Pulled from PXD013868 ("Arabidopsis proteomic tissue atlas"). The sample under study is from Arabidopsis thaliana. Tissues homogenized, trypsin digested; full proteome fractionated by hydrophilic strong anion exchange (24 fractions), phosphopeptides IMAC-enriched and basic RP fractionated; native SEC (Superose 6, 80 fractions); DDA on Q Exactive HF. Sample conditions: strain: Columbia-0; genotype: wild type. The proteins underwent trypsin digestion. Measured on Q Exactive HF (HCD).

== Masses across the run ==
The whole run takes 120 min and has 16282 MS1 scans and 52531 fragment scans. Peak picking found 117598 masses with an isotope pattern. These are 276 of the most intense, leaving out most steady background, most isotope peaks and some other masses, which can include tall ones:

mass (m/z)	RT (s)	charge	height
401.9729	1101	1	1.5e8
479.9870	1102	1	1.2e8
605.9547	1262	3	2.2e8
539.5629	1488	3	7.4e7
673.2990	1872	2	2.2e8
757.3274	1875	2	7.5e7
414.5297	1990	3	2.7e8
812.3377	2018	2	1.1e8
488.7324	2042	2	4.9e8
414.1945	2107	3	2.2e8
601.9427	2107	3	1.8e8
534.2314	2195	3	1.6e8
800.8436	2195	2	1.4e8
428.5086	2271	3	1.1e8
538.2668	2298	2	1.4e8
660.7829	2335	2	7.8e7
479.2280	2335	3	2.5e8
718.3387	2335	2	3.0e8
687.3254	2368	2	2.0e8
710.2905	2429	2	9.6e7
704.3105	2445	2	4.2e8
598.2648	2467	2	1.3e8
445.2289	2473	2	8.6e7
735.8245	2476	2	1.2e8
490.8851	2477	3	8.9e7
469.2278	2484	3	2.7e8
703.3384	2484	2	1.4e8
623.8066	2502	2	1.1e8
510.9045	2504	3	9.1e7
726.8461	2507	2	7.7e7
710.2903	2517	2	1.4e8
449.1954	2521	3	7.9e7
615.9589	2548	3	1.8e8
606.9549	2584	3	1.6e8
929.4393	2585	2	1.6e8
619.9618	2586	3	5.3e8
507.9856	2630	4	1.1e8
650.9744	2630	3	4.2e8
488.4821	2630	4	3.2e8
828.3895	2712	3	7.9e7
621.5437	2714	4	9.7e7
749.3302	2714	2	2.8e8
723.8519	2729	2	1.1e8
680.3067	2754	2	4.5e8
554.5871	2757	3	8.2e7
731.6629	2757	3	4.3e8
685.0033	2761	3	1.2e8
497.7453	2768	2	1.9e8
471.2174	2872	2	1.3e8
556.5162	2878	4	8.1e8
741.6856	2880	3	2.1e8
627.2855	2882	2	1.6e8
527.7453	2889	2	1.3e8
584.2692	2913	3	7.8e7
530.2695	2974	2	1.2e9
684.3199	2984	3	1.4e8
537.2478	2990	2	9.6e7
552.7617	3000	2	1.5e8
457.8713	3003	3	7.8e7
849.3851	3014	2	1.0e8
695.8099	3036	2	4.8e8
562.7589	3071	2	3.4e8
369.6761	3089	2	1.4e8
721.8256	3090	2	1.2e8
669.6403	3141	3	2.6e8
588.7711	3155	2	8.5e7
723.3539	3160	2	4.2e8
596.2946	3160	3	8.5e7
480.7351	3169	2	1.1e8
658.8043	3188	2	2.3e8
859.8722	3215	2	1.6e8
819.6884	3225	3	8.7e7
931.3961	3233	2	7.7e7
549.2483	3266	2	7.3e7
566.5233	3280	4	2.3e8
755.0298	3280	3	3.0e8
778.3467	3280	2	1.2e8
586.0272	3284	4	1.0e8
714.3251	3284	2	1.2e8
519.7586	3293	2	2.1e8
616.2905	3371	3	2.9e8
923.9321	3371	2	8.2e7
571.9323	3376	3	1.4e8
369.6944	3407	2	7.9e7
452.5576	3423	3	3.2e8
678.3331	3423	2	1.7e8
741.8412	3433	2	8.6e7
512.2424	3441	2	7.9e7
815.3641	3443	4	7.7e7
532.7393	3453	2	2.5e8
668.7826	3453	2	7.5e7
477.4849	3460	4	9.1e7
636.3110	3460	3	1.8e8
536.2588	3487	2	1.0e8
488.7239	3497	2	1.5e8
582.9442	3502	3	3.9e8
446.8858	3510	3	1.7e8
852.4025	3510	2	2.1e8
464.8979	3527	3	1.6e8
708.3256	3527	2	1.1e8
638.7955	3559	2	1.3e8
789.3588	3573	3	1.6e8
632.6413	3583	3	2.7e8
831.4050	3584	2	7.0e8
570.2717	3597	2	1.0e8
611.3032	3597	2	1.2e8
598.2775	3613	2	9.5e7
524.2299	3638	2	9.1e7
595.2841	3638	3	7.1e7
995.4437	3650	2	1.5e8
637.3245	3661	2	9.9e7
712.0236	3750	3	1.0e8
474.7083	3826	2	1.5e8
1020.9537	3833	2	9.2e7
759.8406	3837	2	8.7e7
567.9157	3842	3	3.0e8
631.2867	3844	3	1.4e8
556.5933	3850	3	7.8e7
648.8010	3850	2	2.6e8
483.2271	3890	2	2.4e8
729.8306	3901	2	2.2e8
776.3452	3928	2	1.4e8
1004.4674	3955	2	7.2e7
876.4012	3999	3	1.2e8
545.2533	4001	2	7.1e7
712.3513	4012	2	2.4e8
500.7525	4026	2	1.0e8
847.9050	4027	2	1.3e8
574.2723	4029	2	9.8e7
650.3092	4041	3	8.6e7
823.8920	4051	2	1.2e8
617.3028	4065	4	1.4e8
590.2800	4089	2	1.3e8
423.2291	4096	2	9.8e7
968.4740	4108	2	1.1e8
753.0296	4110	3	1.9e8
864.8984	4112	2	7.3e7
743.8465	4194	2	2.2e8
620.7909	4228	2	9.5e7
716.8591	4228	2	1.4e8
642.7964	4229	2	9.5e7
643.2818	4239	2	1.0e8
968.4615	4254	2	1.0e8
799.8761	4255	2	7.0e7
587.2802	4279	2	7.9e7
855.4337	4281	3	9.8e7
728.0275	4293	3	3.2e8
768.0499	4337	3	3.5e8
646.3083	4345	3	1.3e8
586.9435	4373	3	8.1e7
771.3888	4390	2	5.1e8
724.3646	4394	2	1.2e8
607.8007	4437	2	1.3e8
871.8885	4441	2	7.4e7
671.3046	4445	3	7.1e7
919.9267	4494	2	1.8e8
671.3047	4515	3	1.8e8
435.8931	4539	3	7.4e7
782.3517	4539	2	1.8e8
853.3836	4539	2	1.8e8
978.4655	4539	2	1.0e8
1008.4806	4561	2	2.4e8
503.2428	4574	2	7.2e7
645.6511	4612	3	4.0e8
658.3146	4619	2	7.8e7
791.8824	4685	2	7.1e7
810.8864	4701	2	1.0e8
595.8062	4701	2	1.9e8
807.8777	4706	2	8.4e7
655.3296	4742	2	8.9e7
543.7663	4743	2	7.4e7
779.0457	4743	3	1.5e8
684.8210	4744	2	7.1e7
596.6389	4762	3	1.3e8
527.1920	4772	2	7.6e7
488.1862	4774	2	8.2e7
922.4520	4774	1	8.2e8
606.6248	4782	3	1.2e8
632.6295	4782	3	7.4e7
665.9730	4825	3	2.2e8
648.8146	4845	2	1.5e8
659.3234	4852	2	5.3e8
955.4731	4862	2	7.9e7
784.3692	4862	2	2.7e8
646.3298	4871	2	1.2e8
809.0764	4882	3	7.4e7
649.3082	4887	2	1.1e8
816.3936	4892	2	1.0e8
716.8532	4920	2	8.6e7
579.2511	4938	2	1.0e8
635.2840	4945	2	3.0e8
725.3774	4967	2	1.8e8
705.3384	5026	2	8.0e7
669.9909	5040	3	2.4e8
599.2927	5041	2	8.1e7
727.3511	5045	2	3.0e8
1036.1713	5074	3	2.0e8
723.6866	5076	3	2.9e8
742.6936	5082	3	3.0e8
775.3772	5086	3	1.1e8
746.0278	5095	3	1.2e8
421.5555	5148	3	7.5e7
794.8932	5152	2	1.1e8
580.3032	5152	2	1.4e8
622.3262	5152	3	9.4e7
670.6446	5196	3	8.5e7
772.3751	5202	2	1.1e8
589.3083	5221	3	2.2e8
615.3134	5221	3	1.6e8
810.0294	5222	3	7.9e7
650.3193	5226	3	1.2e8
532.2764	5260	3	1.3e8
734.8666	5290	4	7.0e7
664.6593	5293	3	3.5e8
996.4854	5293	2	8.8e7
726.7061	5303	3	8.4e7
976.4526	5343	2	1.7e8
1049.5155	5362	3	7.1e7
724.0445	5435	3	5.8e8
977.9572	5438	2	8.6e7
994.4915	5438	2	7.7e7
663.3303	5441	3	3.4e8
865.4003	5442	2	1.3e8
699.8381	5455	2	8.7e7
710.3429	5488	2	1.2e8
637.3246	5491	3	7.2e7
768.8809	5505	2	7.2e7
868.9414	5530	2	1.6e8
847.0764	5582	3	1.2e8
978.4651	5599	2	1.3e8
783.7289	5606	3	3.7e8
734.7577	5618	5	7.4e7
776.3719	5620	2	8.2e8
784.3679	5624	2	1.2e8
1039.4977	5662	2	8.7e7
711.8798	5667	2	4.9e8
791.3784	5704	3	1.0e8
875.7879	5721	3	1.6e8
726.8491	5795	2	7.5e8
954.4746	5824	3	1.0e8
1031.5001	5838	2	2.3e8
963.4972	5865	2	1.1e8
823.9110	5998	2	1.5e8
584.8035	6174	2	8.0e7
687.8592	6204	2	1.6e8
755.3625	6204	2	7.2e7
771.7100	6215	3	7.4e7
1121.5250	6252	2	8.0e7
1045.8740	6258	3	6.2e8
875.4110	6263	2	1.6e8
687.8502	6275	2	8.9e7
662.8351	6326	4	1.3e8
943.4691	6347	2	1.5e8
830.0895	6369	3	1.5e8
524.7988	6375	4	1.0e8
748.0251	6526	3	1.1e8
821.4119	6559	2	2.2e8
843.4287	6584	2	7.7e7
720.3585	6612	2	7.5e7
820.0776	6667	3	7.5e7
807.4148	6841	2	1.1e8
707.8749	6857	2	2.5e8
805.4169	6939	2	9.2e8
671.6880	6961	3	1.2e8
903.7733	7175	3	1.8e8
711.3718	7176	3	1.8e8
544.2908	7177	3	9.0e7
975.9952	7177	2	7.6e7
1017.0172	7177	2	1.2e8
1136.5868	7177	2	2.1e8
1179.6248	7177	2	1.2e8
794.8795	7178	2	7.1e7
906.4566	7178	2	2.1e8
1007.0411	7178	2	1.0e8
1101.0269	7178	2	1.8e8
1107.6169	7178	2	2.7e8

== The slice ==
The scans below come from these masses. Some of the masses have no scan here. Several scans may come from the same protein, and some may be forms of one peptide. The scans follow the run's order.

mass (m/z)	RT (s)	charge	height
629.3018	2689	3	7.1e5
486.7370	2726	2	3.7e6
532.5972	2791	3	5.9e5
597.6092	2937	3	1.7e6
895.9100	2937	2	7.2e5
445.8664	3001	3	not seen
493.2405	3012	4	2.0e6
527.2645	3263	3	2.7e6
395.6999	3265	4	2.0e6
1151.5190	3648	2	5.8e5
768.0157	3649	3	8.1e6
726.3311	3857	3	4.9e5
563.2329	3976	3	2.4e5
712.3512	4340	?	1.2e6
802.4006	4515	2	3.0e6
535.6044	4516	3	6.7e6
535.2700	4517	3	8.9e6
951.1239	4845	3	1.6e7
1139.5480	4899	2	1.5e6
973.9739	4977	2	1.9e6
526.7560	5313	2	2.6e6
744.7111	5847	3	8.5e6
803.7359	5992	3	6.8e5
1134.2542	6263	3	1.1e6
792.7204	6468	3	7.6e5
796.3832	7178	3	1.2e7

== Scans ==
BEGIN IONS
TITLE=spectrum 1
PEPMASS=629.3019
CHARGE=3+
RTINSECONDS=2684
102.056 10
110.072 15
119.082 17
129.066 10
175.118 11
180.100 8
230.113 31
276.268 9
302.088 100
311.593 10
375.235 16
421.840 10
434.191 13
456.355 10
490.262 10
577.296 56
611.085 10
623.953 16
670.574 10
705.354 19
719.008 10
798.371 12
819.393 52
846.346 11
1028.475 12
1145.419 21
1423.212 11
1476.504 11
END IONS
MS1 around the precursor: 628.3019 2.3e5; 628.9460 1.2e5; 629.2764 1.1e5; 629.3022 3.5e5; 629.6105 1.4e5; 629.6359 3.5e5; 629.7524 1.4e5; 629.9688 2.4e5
Sequence: HDKEIEDSLNQSDISR, 0.90
Assignments:
577.296  y5
819.393  y7
705.354  y6
375.235  y3
110.072  H immonium
434.191  b7 2+
175.118  y1
490.262  y4
102.056  E immonium

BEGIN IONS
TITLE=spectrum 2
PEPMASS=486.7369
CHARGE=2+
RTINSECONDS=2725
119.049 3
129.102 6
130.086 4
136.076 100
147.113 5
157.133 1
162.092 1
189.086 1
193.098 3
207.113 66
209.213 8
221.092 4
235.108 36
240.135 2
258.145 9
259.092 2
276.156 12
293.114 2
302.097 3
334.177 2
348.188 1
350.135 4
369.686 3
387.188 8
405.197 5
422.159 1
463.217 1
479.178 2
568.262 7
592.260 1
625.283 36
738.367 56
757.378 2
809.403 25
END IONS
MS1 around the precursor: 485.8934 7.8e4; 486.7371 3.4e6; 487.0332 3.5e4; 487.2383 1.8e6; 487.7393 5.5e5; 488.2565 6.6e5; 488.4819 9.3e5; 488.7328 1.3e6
Sequence: YALGYEEK, 0.99
Assignments:
136.076  Y immonium
207.113  a2
738.367  y6
625.283  y5
235.108  b2
809.403  y7
276.156  y2
258.145  y2-H2O
387.188  y3-H2O
568.262  y4
129.102  y1-H2O
405.197  y3
147.113  y1
350.135  internal GYE
130.086  y1-NH3
221.092  internal GY
193.098  internal GY-CO
369.686  y6 2+
334.177  internal LGY
293.114  internal YE
259.092  internal EE
479.178  internal GYEE
422.159  internal YEE
463.217  internal LGYE
348.188  b3

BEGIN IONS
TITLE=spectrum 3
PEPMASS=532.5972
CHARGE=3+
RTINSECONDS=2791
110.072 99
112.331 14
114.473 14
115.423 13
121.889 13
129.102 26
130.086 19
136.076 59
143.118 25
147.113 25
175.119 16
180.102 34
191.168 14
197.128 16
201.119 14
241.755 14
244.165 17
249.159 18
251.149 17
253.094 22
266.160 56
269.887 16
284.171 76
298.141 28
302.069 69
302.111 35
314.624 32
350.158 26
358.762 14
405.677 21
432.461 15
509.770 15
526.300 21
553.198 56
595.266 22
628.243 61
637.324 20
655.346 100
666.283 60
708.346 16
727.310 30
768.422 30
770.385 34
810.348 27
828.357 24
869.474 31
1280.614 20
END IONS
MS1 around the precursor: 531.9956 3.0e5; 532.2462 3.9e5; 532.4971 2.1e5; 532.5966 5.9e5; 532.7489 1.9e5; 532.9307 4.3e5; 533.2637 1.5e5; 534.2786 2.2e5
Sequence: LM(+15.99)DHDVTLEEIHK, 0.99
Assignments:
655.346  y5
110.072  H immonium
284.171  y2
628.243  b5
266.160  y2-H2O
314.624  b5 2+
869.474  y7
768.422  y6
727.310  b6
810.348  b7-H2O
129.102  y1-H2O
147.113  y1
828.357  b7
253.094  internal DH
526.300  y4
405.677  b7-H2O 2+
637.324  y5-H2O
130.086  y1-NH3
251.149  internal IH
197.128  b2-CH4SO

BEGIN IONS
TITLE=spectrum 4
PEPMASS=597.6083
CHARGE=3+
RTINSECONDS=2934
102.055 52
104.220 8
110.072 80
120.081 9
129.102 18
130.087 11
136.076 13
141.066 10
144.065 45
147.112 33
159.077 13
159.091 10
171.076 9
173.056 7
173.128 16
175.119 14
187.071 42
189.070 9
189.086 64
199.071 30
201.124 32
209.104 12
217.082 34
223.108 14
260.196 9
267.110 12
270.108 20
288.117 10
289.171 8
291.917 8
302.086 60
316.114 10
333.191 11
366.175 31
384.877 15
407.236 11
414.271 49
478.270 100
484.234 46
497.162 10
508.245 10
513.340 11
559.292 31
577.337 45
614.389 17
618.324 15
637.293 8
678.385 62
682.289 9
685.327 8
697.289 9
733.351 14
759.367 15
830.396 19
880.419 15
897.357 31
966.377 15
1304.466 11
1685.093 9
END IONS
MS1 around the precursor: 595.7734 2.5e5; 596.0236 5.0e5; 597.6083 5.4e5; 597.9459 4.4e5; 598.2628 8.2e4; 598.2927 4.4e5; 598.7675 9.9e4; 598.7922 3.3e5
Sequence: DTAIHEDDSETVAM(+15.99)IK, 0.99
Assignments:
478.270  y4
110.072  H immonium
189.086  a2
678.385  y6
102.055  E immonium
414.271  y4-CH4SO
577.337  y5
217.082  b2
147.112  y1
201.124  internal TV
897.357  b8
199.071  b2-H2O
270.108  b3-H2O
129.102  y1-H2O
614.389  y6-CH4SO
173.128  internal TV-CO
966.377  b9-H2O
267.110  internal HE
407.236  y3
130.087  y1-NH3
513.340  y5-CH4SO
288.117  b3
497.162  internal HEDD
260.196  y2
289.171  y5 2+

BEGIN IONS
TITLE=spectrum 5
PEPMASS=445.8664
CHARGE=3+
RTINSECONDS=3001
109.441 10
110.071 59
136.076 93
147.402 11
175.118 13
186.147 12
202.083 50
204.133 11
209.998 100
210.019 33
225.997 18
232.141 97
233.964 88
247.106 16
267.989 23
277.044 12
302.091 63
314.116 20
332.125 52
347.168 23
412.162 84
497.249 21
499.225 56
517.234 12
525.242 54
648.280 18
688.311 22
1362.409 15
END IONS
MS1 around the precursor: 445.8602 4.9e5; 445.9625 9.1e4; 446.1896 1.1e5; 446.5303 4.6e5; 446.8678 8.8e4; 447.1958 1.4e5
Sequence: MAEAVDEDSGVGR, 0.50
Assignments:
232.141  y2
332.125  b3
314.116  b3-H2O
175.118  y1

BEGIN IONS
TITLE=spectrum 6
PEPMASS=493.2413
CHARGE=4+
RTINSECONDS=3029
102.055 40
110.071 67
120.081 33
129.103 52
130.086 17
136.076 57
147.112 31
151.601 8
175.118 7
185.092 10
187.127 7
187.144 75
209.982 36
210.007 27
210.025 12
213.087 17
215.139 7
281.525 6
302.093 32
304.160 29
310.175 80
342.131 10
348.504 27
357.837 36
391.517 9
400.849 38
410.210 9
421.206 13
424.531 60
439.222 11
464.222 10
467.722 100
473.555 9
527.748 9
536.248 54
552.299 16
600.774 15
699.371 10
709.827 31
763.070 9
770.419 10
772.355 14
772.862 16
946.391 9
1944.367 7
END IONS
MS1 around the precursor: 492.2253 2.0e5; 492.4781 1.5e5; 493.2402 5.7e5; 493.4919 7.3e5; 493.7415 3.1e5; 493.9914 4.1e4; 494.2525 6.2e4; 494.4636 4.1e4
Sequence: RRFETEDHEAFIEYK, 0.99
Assignments:
467.722  b7 2+
310.175  y2
110.071  H immonium
424.531  b10 3+
136.076  Y immonium
536.248  b8 2+
129.103  y1-H2O
102.055  E immonium
400.849  b9 3+
357.837  b8 3+
120.081  F immonium
709.827  b11 2+
147.112  y1
130.086  y1-NH3
552.299  y4
600.774  b9 2+
421.206  y3-H2O
439.222  y3
699.371  y5
770.419  y6
410.210  b6 2+
473.555  b11 3+
527.748  b8-NH3 2+

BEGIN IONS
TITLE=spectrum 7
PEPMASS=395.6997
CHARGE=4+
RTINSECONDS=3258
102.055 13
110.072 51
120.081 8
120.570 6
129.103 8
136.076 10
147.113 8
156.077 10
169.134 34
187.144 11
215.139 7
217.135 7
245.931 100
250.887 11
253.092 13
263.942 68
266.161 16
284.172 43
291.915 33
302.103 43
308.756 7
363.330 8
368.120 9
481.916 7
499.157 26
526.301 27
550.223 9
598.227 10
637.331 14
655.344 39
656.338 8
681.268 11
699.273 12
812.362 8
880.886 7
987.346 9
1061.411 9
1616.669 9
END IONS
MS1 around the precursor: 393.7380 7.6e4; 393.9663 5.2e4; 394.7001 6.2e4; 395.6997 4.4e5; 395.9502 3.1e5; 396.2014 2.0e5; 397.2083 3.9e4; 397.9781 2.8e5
Against scan 3, the neutral mass is about 16.00 Da lighter. Shared peaks include scan 3's y1, y2, y4 and y5. Moved by the same mass: scan 3's b7 to 812.362.
Sequence: LMDHDVTLEEIHK, 0.90
Assignments:
110.072  H immonium
284.172  y2
655.344  y5
526.301  y4
266.161  y2-H2O
637.331  y5-H2O
102.055  E immonium
368.120  internal DHD
812.362  b7
147.113  y1
129.103  y1-H2O
217.135  a2

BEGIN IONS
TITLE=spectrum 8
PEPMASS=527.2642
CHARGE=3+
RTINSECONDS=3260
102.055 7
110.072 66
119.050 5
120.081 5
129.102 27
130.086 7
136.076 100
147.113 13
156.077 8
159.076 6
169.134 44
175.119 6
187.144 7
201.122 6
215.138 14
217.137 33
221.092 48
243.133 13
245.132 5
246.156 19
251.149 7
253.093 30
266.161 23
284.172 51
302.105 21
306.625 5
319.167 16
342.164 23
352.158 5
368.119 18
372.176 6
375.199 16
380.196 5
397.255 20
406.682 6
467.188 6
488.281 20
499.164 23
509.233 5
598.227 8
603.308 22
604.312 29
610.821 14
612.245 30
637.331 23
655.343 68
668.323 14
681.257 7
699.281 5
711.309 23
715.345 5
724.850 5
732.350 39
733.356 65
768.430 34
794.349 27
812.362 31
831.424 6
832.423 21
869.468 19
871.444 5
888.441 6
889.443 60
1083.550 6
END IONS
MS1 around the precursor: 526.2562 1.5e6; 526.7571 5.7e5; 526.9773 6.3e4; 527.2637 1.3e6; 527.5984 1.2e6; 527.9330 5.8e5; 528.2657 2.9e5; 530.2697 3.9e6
The same neutral mass as scan 7, at another charge and at about the same time. Shared peaks include scan 7's b7, y1, y2 and y5.
Sequence: LMDHDVTLEEIHK, 0.99
Assignments:
655.343  y5
110.072  H immonium
284.172  y2
768.430  y6
217.137  a2
812.362  b7
612.245  b5
794.349  b7-H2O
129.102  y1-H2O
711.309  b6
499.164  internal MDHD
637.331  y5-H2O
266.161  y2-H2O
397.255  y3
869.468  y7
368.119  internal DHD
319.167  y5-H2O 2+
610.821  y10 2+
668.323  y11 2+
147.113  y1
102.055  E immonium
130.086  y1-NH3
467.188  internal DHDV
406.682  b7 2+
1083.550  y9
372.176  internal LEE
509.233  internal EEIH
245.132  b2
724.850  y12-H2O 2+
306.625  b5 2+

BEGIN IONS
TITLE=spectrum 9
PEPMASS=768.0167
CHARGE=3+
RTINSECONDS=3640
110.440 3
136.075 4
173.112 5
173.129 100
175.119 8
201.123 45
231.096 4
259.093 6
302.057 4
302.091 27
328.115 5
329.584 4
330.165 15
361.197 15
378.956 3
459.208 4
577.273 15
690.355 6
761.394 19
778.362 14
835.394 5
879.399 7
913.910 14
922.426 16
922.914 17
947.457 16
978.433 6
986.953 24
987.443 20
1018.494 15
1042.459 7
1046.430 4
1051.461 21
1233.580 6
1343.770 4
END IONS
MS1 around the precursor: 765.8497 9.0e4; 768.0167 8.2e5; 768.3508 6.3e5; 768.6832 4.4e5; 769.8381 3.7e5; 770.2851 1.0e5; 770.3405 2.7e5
Sequence: SLEESSNGQHSQAGEALSEWR, 0.99
Assignments:
173.129  a2
201.123  b2
1051.461  y19 2+
761.394  y6
947.457  y8
922.426  y17 2+
330.165  b3
1018.494  y9
361.197  y2
577.273  y4
913.910  y17-NH3 2+
778.362  y14 2+
175.119  y1
1042.459  y19-H2O 2+
259.093  internal EE
690.355  y5
1233.580  y11
978.433  y18-NH3 2+
835.394  y15 2+
459.208  b4
231.096  internal EE-CO

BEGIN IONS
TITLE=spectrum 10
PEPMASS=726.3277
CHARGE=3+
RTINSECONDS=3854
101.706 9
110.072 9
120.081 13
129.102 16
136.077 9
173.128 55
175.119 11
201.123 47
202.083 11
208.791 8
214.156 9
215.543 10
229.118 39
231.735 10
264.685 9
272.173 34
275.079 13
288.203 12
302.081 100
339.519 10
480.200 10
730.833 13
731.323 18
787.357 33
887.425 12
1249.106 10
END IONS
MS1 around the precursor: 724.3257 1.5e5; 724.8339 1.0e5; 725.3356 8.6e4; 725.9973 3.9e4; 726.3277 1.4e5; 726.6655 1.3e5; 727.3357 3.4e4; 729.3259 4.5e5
Sequence: SINC(+57.02)QIGDGSQEDAHEFLR picked at isotope +1, 0.80 or SIN(+0.98)C(+57.02)QIGDGSQEDAHEFLR, 0.05
A deamidated peptide is hard to tell from a heavier isotope of the unmodified one.
Assignments for the leading candidate:
173.128  a2
201.123  b2
787.357  y14 2+
120.081  F immonium
730.833  y13 2+
887.425  y7
288.203  y2
175.119  y1
110.072  H immonium

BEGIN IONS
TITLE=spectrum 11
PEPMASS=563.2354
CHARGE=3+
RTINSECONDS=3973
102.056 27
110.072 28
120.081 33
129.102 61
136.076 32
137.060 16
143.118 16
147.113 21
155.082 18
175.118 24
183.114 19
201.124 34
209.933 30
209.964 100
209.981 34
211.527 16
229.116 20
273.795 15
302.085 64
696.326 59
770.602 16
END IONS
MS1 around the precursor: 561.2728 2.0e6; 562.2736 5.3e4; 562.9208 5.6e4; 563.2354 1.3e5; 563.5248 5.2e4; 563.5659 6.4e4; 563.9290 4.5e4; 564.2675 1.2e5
Sequence: no confident match

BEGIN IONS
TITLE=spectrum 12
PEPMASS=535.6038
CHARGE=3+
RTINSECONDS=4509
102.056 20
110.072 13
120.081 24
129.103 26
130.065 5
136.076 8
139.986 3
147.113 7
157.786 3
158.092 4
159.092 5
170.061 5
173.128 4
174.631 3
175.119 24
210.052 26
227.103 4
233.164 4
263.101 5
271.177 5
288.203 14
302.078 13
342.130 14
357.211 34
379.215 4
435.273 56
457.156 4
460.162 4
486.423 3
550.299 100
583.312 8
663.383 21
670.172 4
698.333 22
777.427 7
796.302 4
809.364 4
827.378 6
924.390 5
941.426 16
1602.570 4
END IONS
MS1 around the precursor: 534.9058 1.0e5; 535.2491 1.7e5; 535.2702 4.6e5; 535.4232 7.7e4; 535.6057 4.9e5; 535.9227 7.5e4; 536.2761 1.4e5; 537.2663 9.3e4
Sequence: KLDPEDENIDFLR picked at isotope +1, 0.99
Assignments:
550.299  y4
435.273  y3
357.211  b3
120.081  F immonium
175.119  y1
698.333  b6
663.383  y5
102.056  E immonium
941.426  b8
342.130  internal DPE
288.203  y2
583.312  b5
777.427  y6
827.378  b7
924.390  b8-NH3
263.101  internal DF
271.177  y2-NH3
457.156  internal DPED
809.364  b7-H2O
158.092  y1-NH3
227.103  internal PE

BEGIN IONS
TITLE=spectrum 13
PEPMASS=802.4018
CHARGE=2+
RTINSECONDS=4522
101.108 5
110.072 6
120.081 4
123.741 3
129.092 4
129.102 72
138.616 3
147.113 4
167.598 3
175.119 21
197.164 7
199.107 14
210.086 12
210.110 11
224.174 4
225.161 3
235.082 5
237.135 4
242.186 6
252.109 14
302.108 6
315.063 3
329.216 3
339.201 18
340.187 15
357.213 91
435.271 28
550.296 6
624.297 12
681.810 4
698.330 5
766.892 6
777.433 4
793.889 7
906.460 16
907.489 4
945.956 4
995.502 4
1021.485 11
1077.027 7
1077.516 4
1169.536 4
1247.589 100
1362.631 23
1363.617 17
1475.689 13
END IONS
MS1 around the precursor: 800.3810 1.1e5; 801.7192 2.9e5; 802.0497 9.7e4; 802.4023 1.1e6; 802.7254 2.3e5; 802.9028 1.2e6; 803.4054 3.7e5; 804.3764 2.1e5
Sequence: KLDPEDENIDFLR, 0.99
Assignments:
1247.589  y10
357.213  b3
435.271  y3
1362.631  y11
175.119  y1
339.201  b3-H2O
906.460  y7
340.187  b3-NH3
1475.689  y12
624.297  y10 2+
1021.485  y8
793.889  parent-NH3 2+
550.296  y4
242.186  b2
698.330  b6
101.108  a1
777.433  y6
120.081  F immonium
224.174  b2-H2O
1169.536  b10
681.810  y11 2+
329.216  a3
225.161  b2-NH3

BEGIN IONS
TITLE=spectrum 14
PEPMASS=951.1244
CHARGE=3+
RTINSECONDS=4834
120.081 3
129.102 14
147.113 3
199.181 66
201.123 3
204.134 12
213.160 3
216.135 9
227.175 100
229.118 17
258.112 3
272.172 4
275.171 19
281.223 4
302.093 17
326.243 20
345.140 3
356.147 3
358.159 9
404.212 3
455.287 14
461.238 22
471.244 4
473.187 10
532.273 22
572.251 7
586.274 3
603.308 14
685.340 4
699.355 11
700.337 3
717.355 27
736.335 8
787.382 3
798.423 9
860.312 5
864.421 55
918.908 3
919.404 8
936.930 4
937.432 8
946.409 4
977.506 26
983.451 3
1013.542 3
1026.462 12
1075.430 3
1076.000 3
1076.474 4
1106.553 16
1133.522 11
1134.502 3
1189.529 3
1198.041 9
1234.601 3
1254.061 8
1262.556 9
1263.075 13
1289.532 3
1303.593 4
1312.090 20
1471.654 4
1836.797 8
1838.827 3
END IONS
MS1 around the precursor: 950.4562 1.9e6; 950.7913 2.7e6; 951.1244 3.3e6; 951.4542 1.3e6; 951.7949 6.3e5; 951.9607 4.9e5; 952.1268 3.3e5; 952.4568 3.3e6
Sequence: ILVEEDVSKPEEC(+57.02)SQEIFNAAGEAGK picked at isotope +2, 0.99
Assignments:
227.175  b2
199.181  a2
864.421  y9
717.355  y8
977.506  y10
461.238  y5
532.273  y6
326.243  b3
1312.090  y24 2+
275.171  y3
229.118  internal VE
1106.553  y11
129.102  y1-H2O
603.308  y7
455.287  b4
204.134  y2
1026.462  y19 2+
1133.522  y21 2+
699.355  b6
473.187  internal VEED
798.423  b7
1198.041  y22 2+
358.159  internal VEE
216.135  internal SK
1262.556  y23 2+
1254.061  y23-NH3 2+
919.404  y17 2+ 13C
1836.797  y17
937.432  b16 2+ 13C
1303.593  y24-NH3 2+
936.930  b16 2+
471.244  internal LVEE
201.123  internal VE-CO
700.337  y8-NH3
1013.542  b9
356.147  internal PEE
1234.601  y12
918.908  y17 2+
586.274  y7-NH3
120.081  F immonium
345.140  internal SQE
147.113  y1
1076.000  y20 2+
404.212  y4
213.160  internal LV
1189.529  y22-NH3 2+

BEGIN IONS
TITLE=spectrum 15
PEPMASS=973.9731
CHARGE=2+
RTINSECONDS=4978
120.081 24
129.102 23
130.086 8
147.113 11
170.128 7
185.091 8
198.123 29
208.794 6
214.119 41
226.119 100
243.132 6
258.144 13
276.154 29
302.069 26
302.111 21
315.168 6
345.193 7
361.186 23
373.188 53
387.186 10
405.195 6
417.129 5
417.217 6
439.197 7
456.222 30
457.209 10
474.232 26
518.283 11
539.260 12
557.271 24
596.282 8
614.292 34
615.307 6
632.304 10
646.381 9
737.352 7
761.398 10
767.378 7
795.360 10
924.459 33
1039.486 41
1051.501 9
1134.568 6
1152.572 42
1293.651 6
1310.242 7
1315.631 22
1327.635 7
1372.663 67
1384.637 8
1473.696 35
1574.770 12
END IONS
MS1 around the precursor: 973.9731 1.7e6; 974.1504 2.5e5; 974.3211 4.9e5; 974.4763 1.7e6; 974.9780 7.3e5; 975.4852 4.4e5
Sequence: no peptide assigned

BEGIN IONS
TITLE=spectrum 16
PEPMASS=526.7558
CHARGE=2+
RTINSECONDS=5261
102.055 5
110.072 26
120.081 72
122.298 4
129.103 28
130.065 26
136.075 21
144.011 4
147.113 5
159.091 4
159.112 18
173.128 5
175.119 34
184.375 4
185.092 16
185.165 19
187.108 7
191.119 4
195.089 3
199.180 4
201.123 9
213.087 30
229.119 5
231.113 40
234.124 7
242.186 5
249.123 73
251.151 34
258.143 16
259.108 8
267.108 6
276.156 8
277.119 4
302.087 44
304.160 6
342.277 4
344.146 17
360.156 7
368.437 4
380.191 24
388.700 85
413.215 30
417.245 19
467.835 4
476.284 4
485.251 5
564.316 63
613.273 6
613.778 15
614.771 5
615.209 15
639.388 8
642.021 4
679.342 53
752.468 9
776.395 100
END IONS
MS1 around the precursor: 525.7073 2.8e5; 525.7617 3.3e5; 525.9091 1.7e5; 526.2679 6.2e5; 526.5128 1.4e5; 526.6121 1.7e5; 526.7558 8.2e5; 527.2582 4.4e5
Sequence: EFPDFLER, 0.99
Assignments:
776.395  y6
388.700  y6 2+
249.123  a2
120.081  F immonium
564.316  y4
679.342  y5
175.119  y1
213.087  internal PD
380.191  y6-NH3 2+
417.245  y3
185.092  internal PD-CO
259.108  b2-H2O
360.156  internal FPD
304.160  y2
102.055  a1
277.119  b2

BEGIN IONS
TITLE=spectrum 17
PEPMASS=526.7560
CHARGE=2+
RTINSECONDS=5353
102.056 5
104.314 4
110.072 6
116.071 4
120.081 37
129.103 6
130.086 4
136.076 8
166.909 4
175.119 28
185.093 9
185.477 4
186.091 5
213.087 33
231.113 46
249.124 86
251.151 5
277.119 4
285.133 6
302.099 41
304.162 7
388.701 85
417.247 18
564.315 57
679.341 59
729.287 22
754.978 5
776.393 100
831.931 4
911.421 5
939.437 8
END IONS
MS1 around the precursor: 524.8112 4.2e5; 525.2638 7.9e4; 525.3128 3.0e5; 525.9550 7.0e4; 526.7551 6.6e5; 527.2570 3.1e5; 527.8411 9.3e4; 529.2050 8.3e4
The same precursor as scan 16, but 2 min later. Shared peaks include that scan's b2, y1, y2, y3, y4, y5, y6 and y6 2+.
Sequence: EFPDFLER, 0.99
Assignments:
776.393  y6
249.124  a2
388.701  y6 2+
679.341  y5
564.315  y4
120.081  F immonium
213.087  internal PD
175.119  y1
417.247  y3
185.093  internal PD-CO
304.162  y2
102.056  a1
277.119  b2

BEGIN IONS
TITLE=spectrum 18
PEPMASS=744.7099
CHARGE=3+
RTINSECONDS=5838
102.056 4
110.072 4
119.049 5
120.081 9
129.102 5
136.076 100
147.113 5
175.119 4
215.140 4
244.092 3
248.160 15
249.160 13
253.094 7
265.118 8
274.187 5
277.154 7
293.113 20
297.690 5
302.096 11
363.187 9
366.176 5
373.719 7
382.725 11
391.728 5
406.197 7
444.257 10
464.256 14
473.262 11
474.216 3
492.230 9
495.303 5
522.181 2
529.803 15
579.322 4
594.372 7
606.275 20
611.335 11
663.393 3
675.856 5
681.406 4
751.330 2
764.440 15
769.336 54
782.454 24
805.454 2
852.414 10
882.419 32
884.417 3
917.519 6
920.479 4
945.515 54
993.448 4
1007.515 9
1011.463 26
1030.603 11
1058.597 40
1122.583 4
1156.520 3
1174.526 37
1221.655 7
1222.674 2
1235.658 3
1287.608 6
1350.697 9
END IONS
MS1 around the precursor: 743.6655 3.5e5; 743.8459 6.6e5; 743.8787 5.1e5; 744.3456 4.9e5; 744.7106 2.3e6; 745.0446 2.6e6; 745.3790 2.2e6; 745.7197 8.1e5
Sequence: RPGIAVSTYIYELYNEDTK, 0.99
Assignments:
136.076  Y immonium
769.336  y6
945.515  b9
1058.597  b10
1174.526  y9
882.419  y7
1011.463  y8
782.454  b8
293.113  internal YE
606.275  y5
764.440  b8-H2O
529.803  b10 2+
248.160  y2
464.256  b9-H2O 2+
249.160  internal YI-CO
1030.603  a10
382.725  b8-H2O 2+
611.335  b11 2+
473.262  b9 2+
492.230  y4
1350.697  b12
363.187  y3
265.118  internal TY
406.197  internal IYE
594.372  b6
1221.655  b11
277.154  internal YI
917.519  a9
1287.608  y10
129.102  y1-H2O
495.303  b5
675.856  b12 2+
147.113  y1
391.728  b8 2+
297.690  b6 2+
993.448  y8-H2O
681.406  b7
102.056  E immonium
1156.520  y9-H2O
244.092  internal NE
663.393  b7-H2O
474.216  y4-H2O
751.330  y6-H2O
522.181  internal YNED

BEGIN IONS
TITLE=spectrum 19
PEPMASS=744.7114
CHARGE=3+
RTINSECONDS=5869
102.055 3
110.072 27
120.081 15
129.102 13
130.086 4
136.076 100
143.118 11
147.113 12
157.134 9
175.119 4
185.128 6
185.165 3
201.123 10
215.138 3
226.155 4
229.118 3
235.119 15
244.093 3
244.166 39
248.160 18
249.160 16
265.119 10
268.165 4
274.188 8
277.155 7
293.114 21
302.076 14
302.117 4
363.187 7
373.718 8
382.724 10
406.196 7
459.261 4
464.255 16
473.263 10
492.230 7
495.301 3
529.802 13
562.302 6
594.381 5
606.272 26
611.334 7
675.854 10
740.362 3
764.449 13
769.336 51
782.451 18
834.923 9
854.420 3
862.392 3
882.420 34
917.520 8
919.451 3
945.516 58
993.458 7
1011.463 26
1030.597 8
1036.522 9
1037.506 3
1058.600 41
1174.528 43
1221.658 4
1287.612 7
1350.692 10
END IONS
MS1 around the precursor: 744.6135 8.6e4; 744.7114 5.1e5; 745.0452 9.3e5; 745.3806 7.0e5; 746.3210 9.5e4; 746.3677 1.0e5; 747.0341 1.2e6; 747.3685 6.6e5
The same precursor as scan 18. Shared peaks include scan 18's y3, y4, y5, y6, y7, y8, y9 and y10.
Sequence: RPGIAVSTYIYELYNEDTK, 0.99
Assignments:
136.076  Y immonium
945.516  b9
769.336  y6
1174.528  y9
1058.600  b10
882.420  y7
606.272  y5
1011.463  y8
293.114  internal YE
782.451  b8
248.160  y2
464.255  b9-H2O 2+
249.160  internal YI-CO
764.449  b8-H2O
129.102  y1-H2O
529.802  b10 2+
147.113  y1
265.119  internal TY
1350.692  b12
473.263  b9 2+
382.724  b8-H2O 2+
675.854  b12 2+
157.134  internal IA-CO
1030.597  a10
917.520  a9
492.230  y4
277.155  internal YI
611.334  b11 2+
406.196  internal IYE
993.458  y8-H2O
1287.612  y10
363.187  y3
185.128  internal IA
130.086  y1-NH3
1221.658  b11
268.165  internal PGI
495.301  b5
102.055  E immonium
244.093  internal NE

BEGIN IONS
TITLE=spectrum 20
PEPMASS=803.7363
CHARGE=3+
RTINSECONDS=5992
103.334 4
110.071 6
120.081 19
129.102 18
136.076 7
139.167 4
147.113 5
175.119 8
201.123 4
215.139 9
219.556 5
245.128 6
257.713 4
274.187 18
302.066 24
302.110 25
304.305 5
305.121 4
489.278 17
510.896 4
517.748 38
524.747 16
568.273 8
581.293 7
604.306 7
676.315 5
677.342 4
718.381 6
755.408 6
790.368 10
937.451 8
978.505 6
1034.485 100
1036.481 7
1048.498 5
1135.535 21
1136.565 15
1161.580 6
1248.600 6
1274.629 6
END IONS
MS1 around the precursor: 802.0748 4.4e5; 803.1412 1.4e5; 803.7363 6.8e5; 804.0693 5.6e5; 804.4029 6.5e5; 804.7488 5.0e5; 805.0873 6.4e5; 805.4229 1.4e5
Sequence: QEKYEELAGLLTPFGEDGVSAR, 0.90
Assignments:
1034.485  y10
517.748  y10 2+
1135.535  y11
120.081  F immonium
489.278  y5
524.747  b9 2+
790.368  y8
215.139  internal LT
568.273  y11 2+
175.119  y1
604.306  y6
581.293  b10 2+
136.076  Y immonium
1161.580  b10
245.128  internal PF
1048.498  b9

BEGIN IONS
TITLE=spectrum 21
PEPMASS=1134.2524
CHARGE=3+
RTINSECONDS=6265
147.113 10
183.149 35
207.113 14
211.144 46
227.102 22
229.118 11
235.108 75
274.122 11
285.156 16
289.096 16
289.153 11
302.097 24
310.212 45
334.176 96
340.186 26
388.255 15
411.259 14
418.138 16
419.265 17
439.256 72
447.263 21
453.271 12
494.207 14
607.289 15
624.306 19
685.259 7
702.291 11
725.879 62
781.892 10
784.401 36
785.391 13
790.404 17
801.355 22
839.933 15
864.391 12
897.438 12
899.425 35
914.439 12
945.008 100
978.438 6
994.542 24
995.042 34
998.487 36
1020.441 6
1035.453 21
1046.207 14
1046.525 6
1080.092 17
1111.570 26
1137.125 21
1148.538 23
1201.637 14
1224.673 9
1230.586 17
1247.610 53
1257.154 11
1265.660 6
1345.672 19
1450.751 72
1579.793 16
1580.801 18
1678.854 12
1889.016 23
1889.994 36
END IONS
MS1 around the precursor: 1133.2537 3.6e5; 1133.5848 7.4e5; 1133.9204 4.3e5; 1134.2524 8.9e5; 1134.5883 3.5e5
Sequence: unknown

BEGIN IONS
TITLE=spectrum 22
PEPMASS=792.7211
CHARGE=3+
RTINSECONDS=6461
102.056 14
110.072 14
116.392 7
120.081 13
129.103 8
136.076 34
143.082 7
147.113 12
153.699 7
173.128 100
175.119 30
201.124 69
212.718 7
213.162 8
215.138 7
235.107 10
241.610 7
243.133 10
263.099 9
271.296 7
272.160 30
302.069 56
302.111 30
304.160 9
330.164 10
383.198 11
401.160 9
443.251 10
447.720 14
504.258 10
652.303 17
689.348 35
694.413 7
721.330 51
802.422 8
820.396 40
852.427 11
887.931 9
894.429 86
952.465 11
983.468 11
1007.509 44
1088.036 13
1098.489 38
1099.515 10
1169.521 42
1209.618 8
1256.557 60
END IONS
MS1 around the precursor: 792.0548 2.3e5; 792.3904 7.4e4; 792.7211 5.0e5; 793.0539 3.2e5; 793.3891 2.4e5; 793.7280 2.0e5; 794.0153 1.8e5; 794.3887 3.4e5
Sequence: HNITADIELISADYVNTAMER, 0.99
Assignments:
173.128  internal IS-CO
894.429  b8
201.124  internal IS
1256.557  y11
721.330  y6
1007.509  b9
1169.521  y10
820.396  y7
1098.489  y9
136.076  Y immonium
175.119  y1
272.160  internal ISA
652.303  b6
110.072  H immonium
447.720  b8 2+
102.056  E immonium
983.468  y8
383.198  b7 2+
443.251  internal ELIS
504.258  b9 2+
243.133  internal IE
304.160  y2
215.138  internal IT

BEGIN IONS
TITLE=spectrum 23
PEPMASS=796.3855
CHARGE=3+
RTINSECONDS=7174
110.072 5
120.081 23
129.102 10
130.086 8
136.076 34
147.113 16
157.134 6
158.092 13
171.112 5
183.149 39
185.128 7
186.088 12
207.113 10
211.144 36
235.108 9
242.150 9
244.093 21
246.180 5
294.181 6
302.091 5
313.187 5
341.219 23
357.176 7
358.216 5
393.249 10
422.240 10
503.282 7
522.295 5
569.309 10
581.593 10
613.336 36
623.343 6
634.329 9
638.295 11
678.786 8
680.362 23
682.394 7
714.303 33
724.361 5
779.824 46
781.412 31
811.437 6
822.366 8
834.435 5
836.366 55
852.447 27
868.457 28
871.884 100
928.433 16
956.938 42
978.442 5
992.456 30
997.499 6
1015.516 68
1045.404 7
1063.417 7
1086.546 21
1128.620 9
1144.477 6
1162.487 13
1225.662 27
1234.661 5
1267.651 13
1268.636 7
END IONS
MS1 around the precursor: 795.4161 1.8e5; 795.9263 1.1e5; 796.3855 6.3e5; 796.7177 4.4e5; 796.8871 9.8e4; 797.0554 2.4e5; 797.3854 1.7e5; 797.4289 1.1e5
Sequence: NADDDEKTSSVPLFGEIFGAFK, 0.98
Assignments:
1015.516  y9
613.336  y11 2+
868.457  y8
1225.662  y11
120.081  F immonium
147.113  y1
158.092  a2
1162.487  b11
186.088  b2
129.102  y1-H2O
569.309  y5
422.240  y4
1128.620  y10
130.086  y1-NH3
1045.404  b10-H2O
682.394  y6
1063.417  b10
294.181  y2
1144.477  b11-H2O
811.437  y7

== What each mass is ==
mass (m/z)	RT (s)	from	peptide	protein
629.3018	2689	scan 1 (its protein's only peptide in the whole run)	HDKEIEDSLNQSDISR	ABCC1 (rests on one peptide)
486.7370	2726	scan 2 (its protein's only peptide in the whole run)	YALGYEEK	At3g16740 (rests on one peptide)
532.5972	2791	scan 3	LM(+15.99)DHDVTLEEIHK	RDR2
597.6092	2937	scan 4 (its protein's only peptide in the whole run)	DTAIHEDDSETVAM(+15.99)IK	NIFU5 (rests on one peptide)
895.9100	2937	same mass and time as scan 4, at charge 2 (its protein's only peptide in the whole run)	DTAIHEDDSETVAM(+15.99)IK	NIFU5 (rests on one peptide)
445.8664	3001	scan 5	MAEAVDEDSGVGR (uncertain)	TRAF1B, if the peptide is right
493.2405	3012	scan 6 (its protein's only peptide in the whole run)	RRFETEDHEAFIEYK	At1g77540 (rests on one peptide)
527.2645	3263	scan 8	LMDHDVTLEEIHK	RDR2
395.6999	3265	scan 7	LMDHDVTLEEIHK	RDR2
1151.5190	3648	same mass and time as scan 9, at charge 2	SLEESSNGQHSQAGEALSEWR	TRAF1B
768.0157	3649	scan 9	SLEESSNGQHSQAGEALSEWR	TRAF1B
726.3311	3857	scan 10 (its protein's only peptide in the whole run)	SINC(+57.02)QIGDGSQEDAHEFLR picked at isotope +1 (uncertain)	UBP15 (rests on one peptide)
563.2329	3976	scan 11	unlabelled	-
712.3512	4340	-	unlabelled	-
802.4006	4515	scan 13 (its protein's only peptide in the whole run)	KLDPEDENIDFLR	FRS11 (rests on one peptide)
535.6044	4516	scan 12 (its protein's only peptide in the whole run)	KLDPEDENIDFLR picked at isotope +1	FRS11 (rests on one peptide)
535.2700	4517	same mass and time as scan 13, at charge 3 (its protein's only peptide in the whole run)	KLDPEDENIDFLR	FRS11 (rests on one peptide)
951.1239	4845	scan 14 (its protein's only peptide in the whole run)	ILVEEDVSKPEEC(+57.02)SQEIFNAAGEAGK picked at isotope +2	Cyclin delta-3 (Q8RWU1) (rests on one peptide)
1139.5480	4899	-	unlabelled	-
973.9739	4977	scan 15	unlabelled	-
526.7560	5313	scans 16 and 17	EFPDFLER	RDR2
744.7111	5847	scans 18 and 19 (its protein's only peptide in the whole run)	RPGIAVSTYIYELYNEDTK	At1g66250 (rests on one peptide)
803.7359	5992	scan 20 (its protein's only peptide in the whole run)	QEKYEELAGLLTPFGEDGVSAR	NEK7 (rests on one peptide)
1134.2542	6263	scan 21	unlabelled	-
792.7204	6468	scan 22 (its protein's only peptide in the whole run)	HNITADIELISADYVNTAMER	CAD8 (or a close relative) (rests on one peptide)
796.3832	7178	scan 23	NADDDEKTSSVPLFGEIFGAFK	SUC1

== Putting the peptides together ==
- Scans 3, 7, 8, 16 and 17: 2 peptides of RNA-dependent RNA polymerase 2 (RDR2, O82504). These scans cover residues 862-874 and 938-945 of its 1133 residues.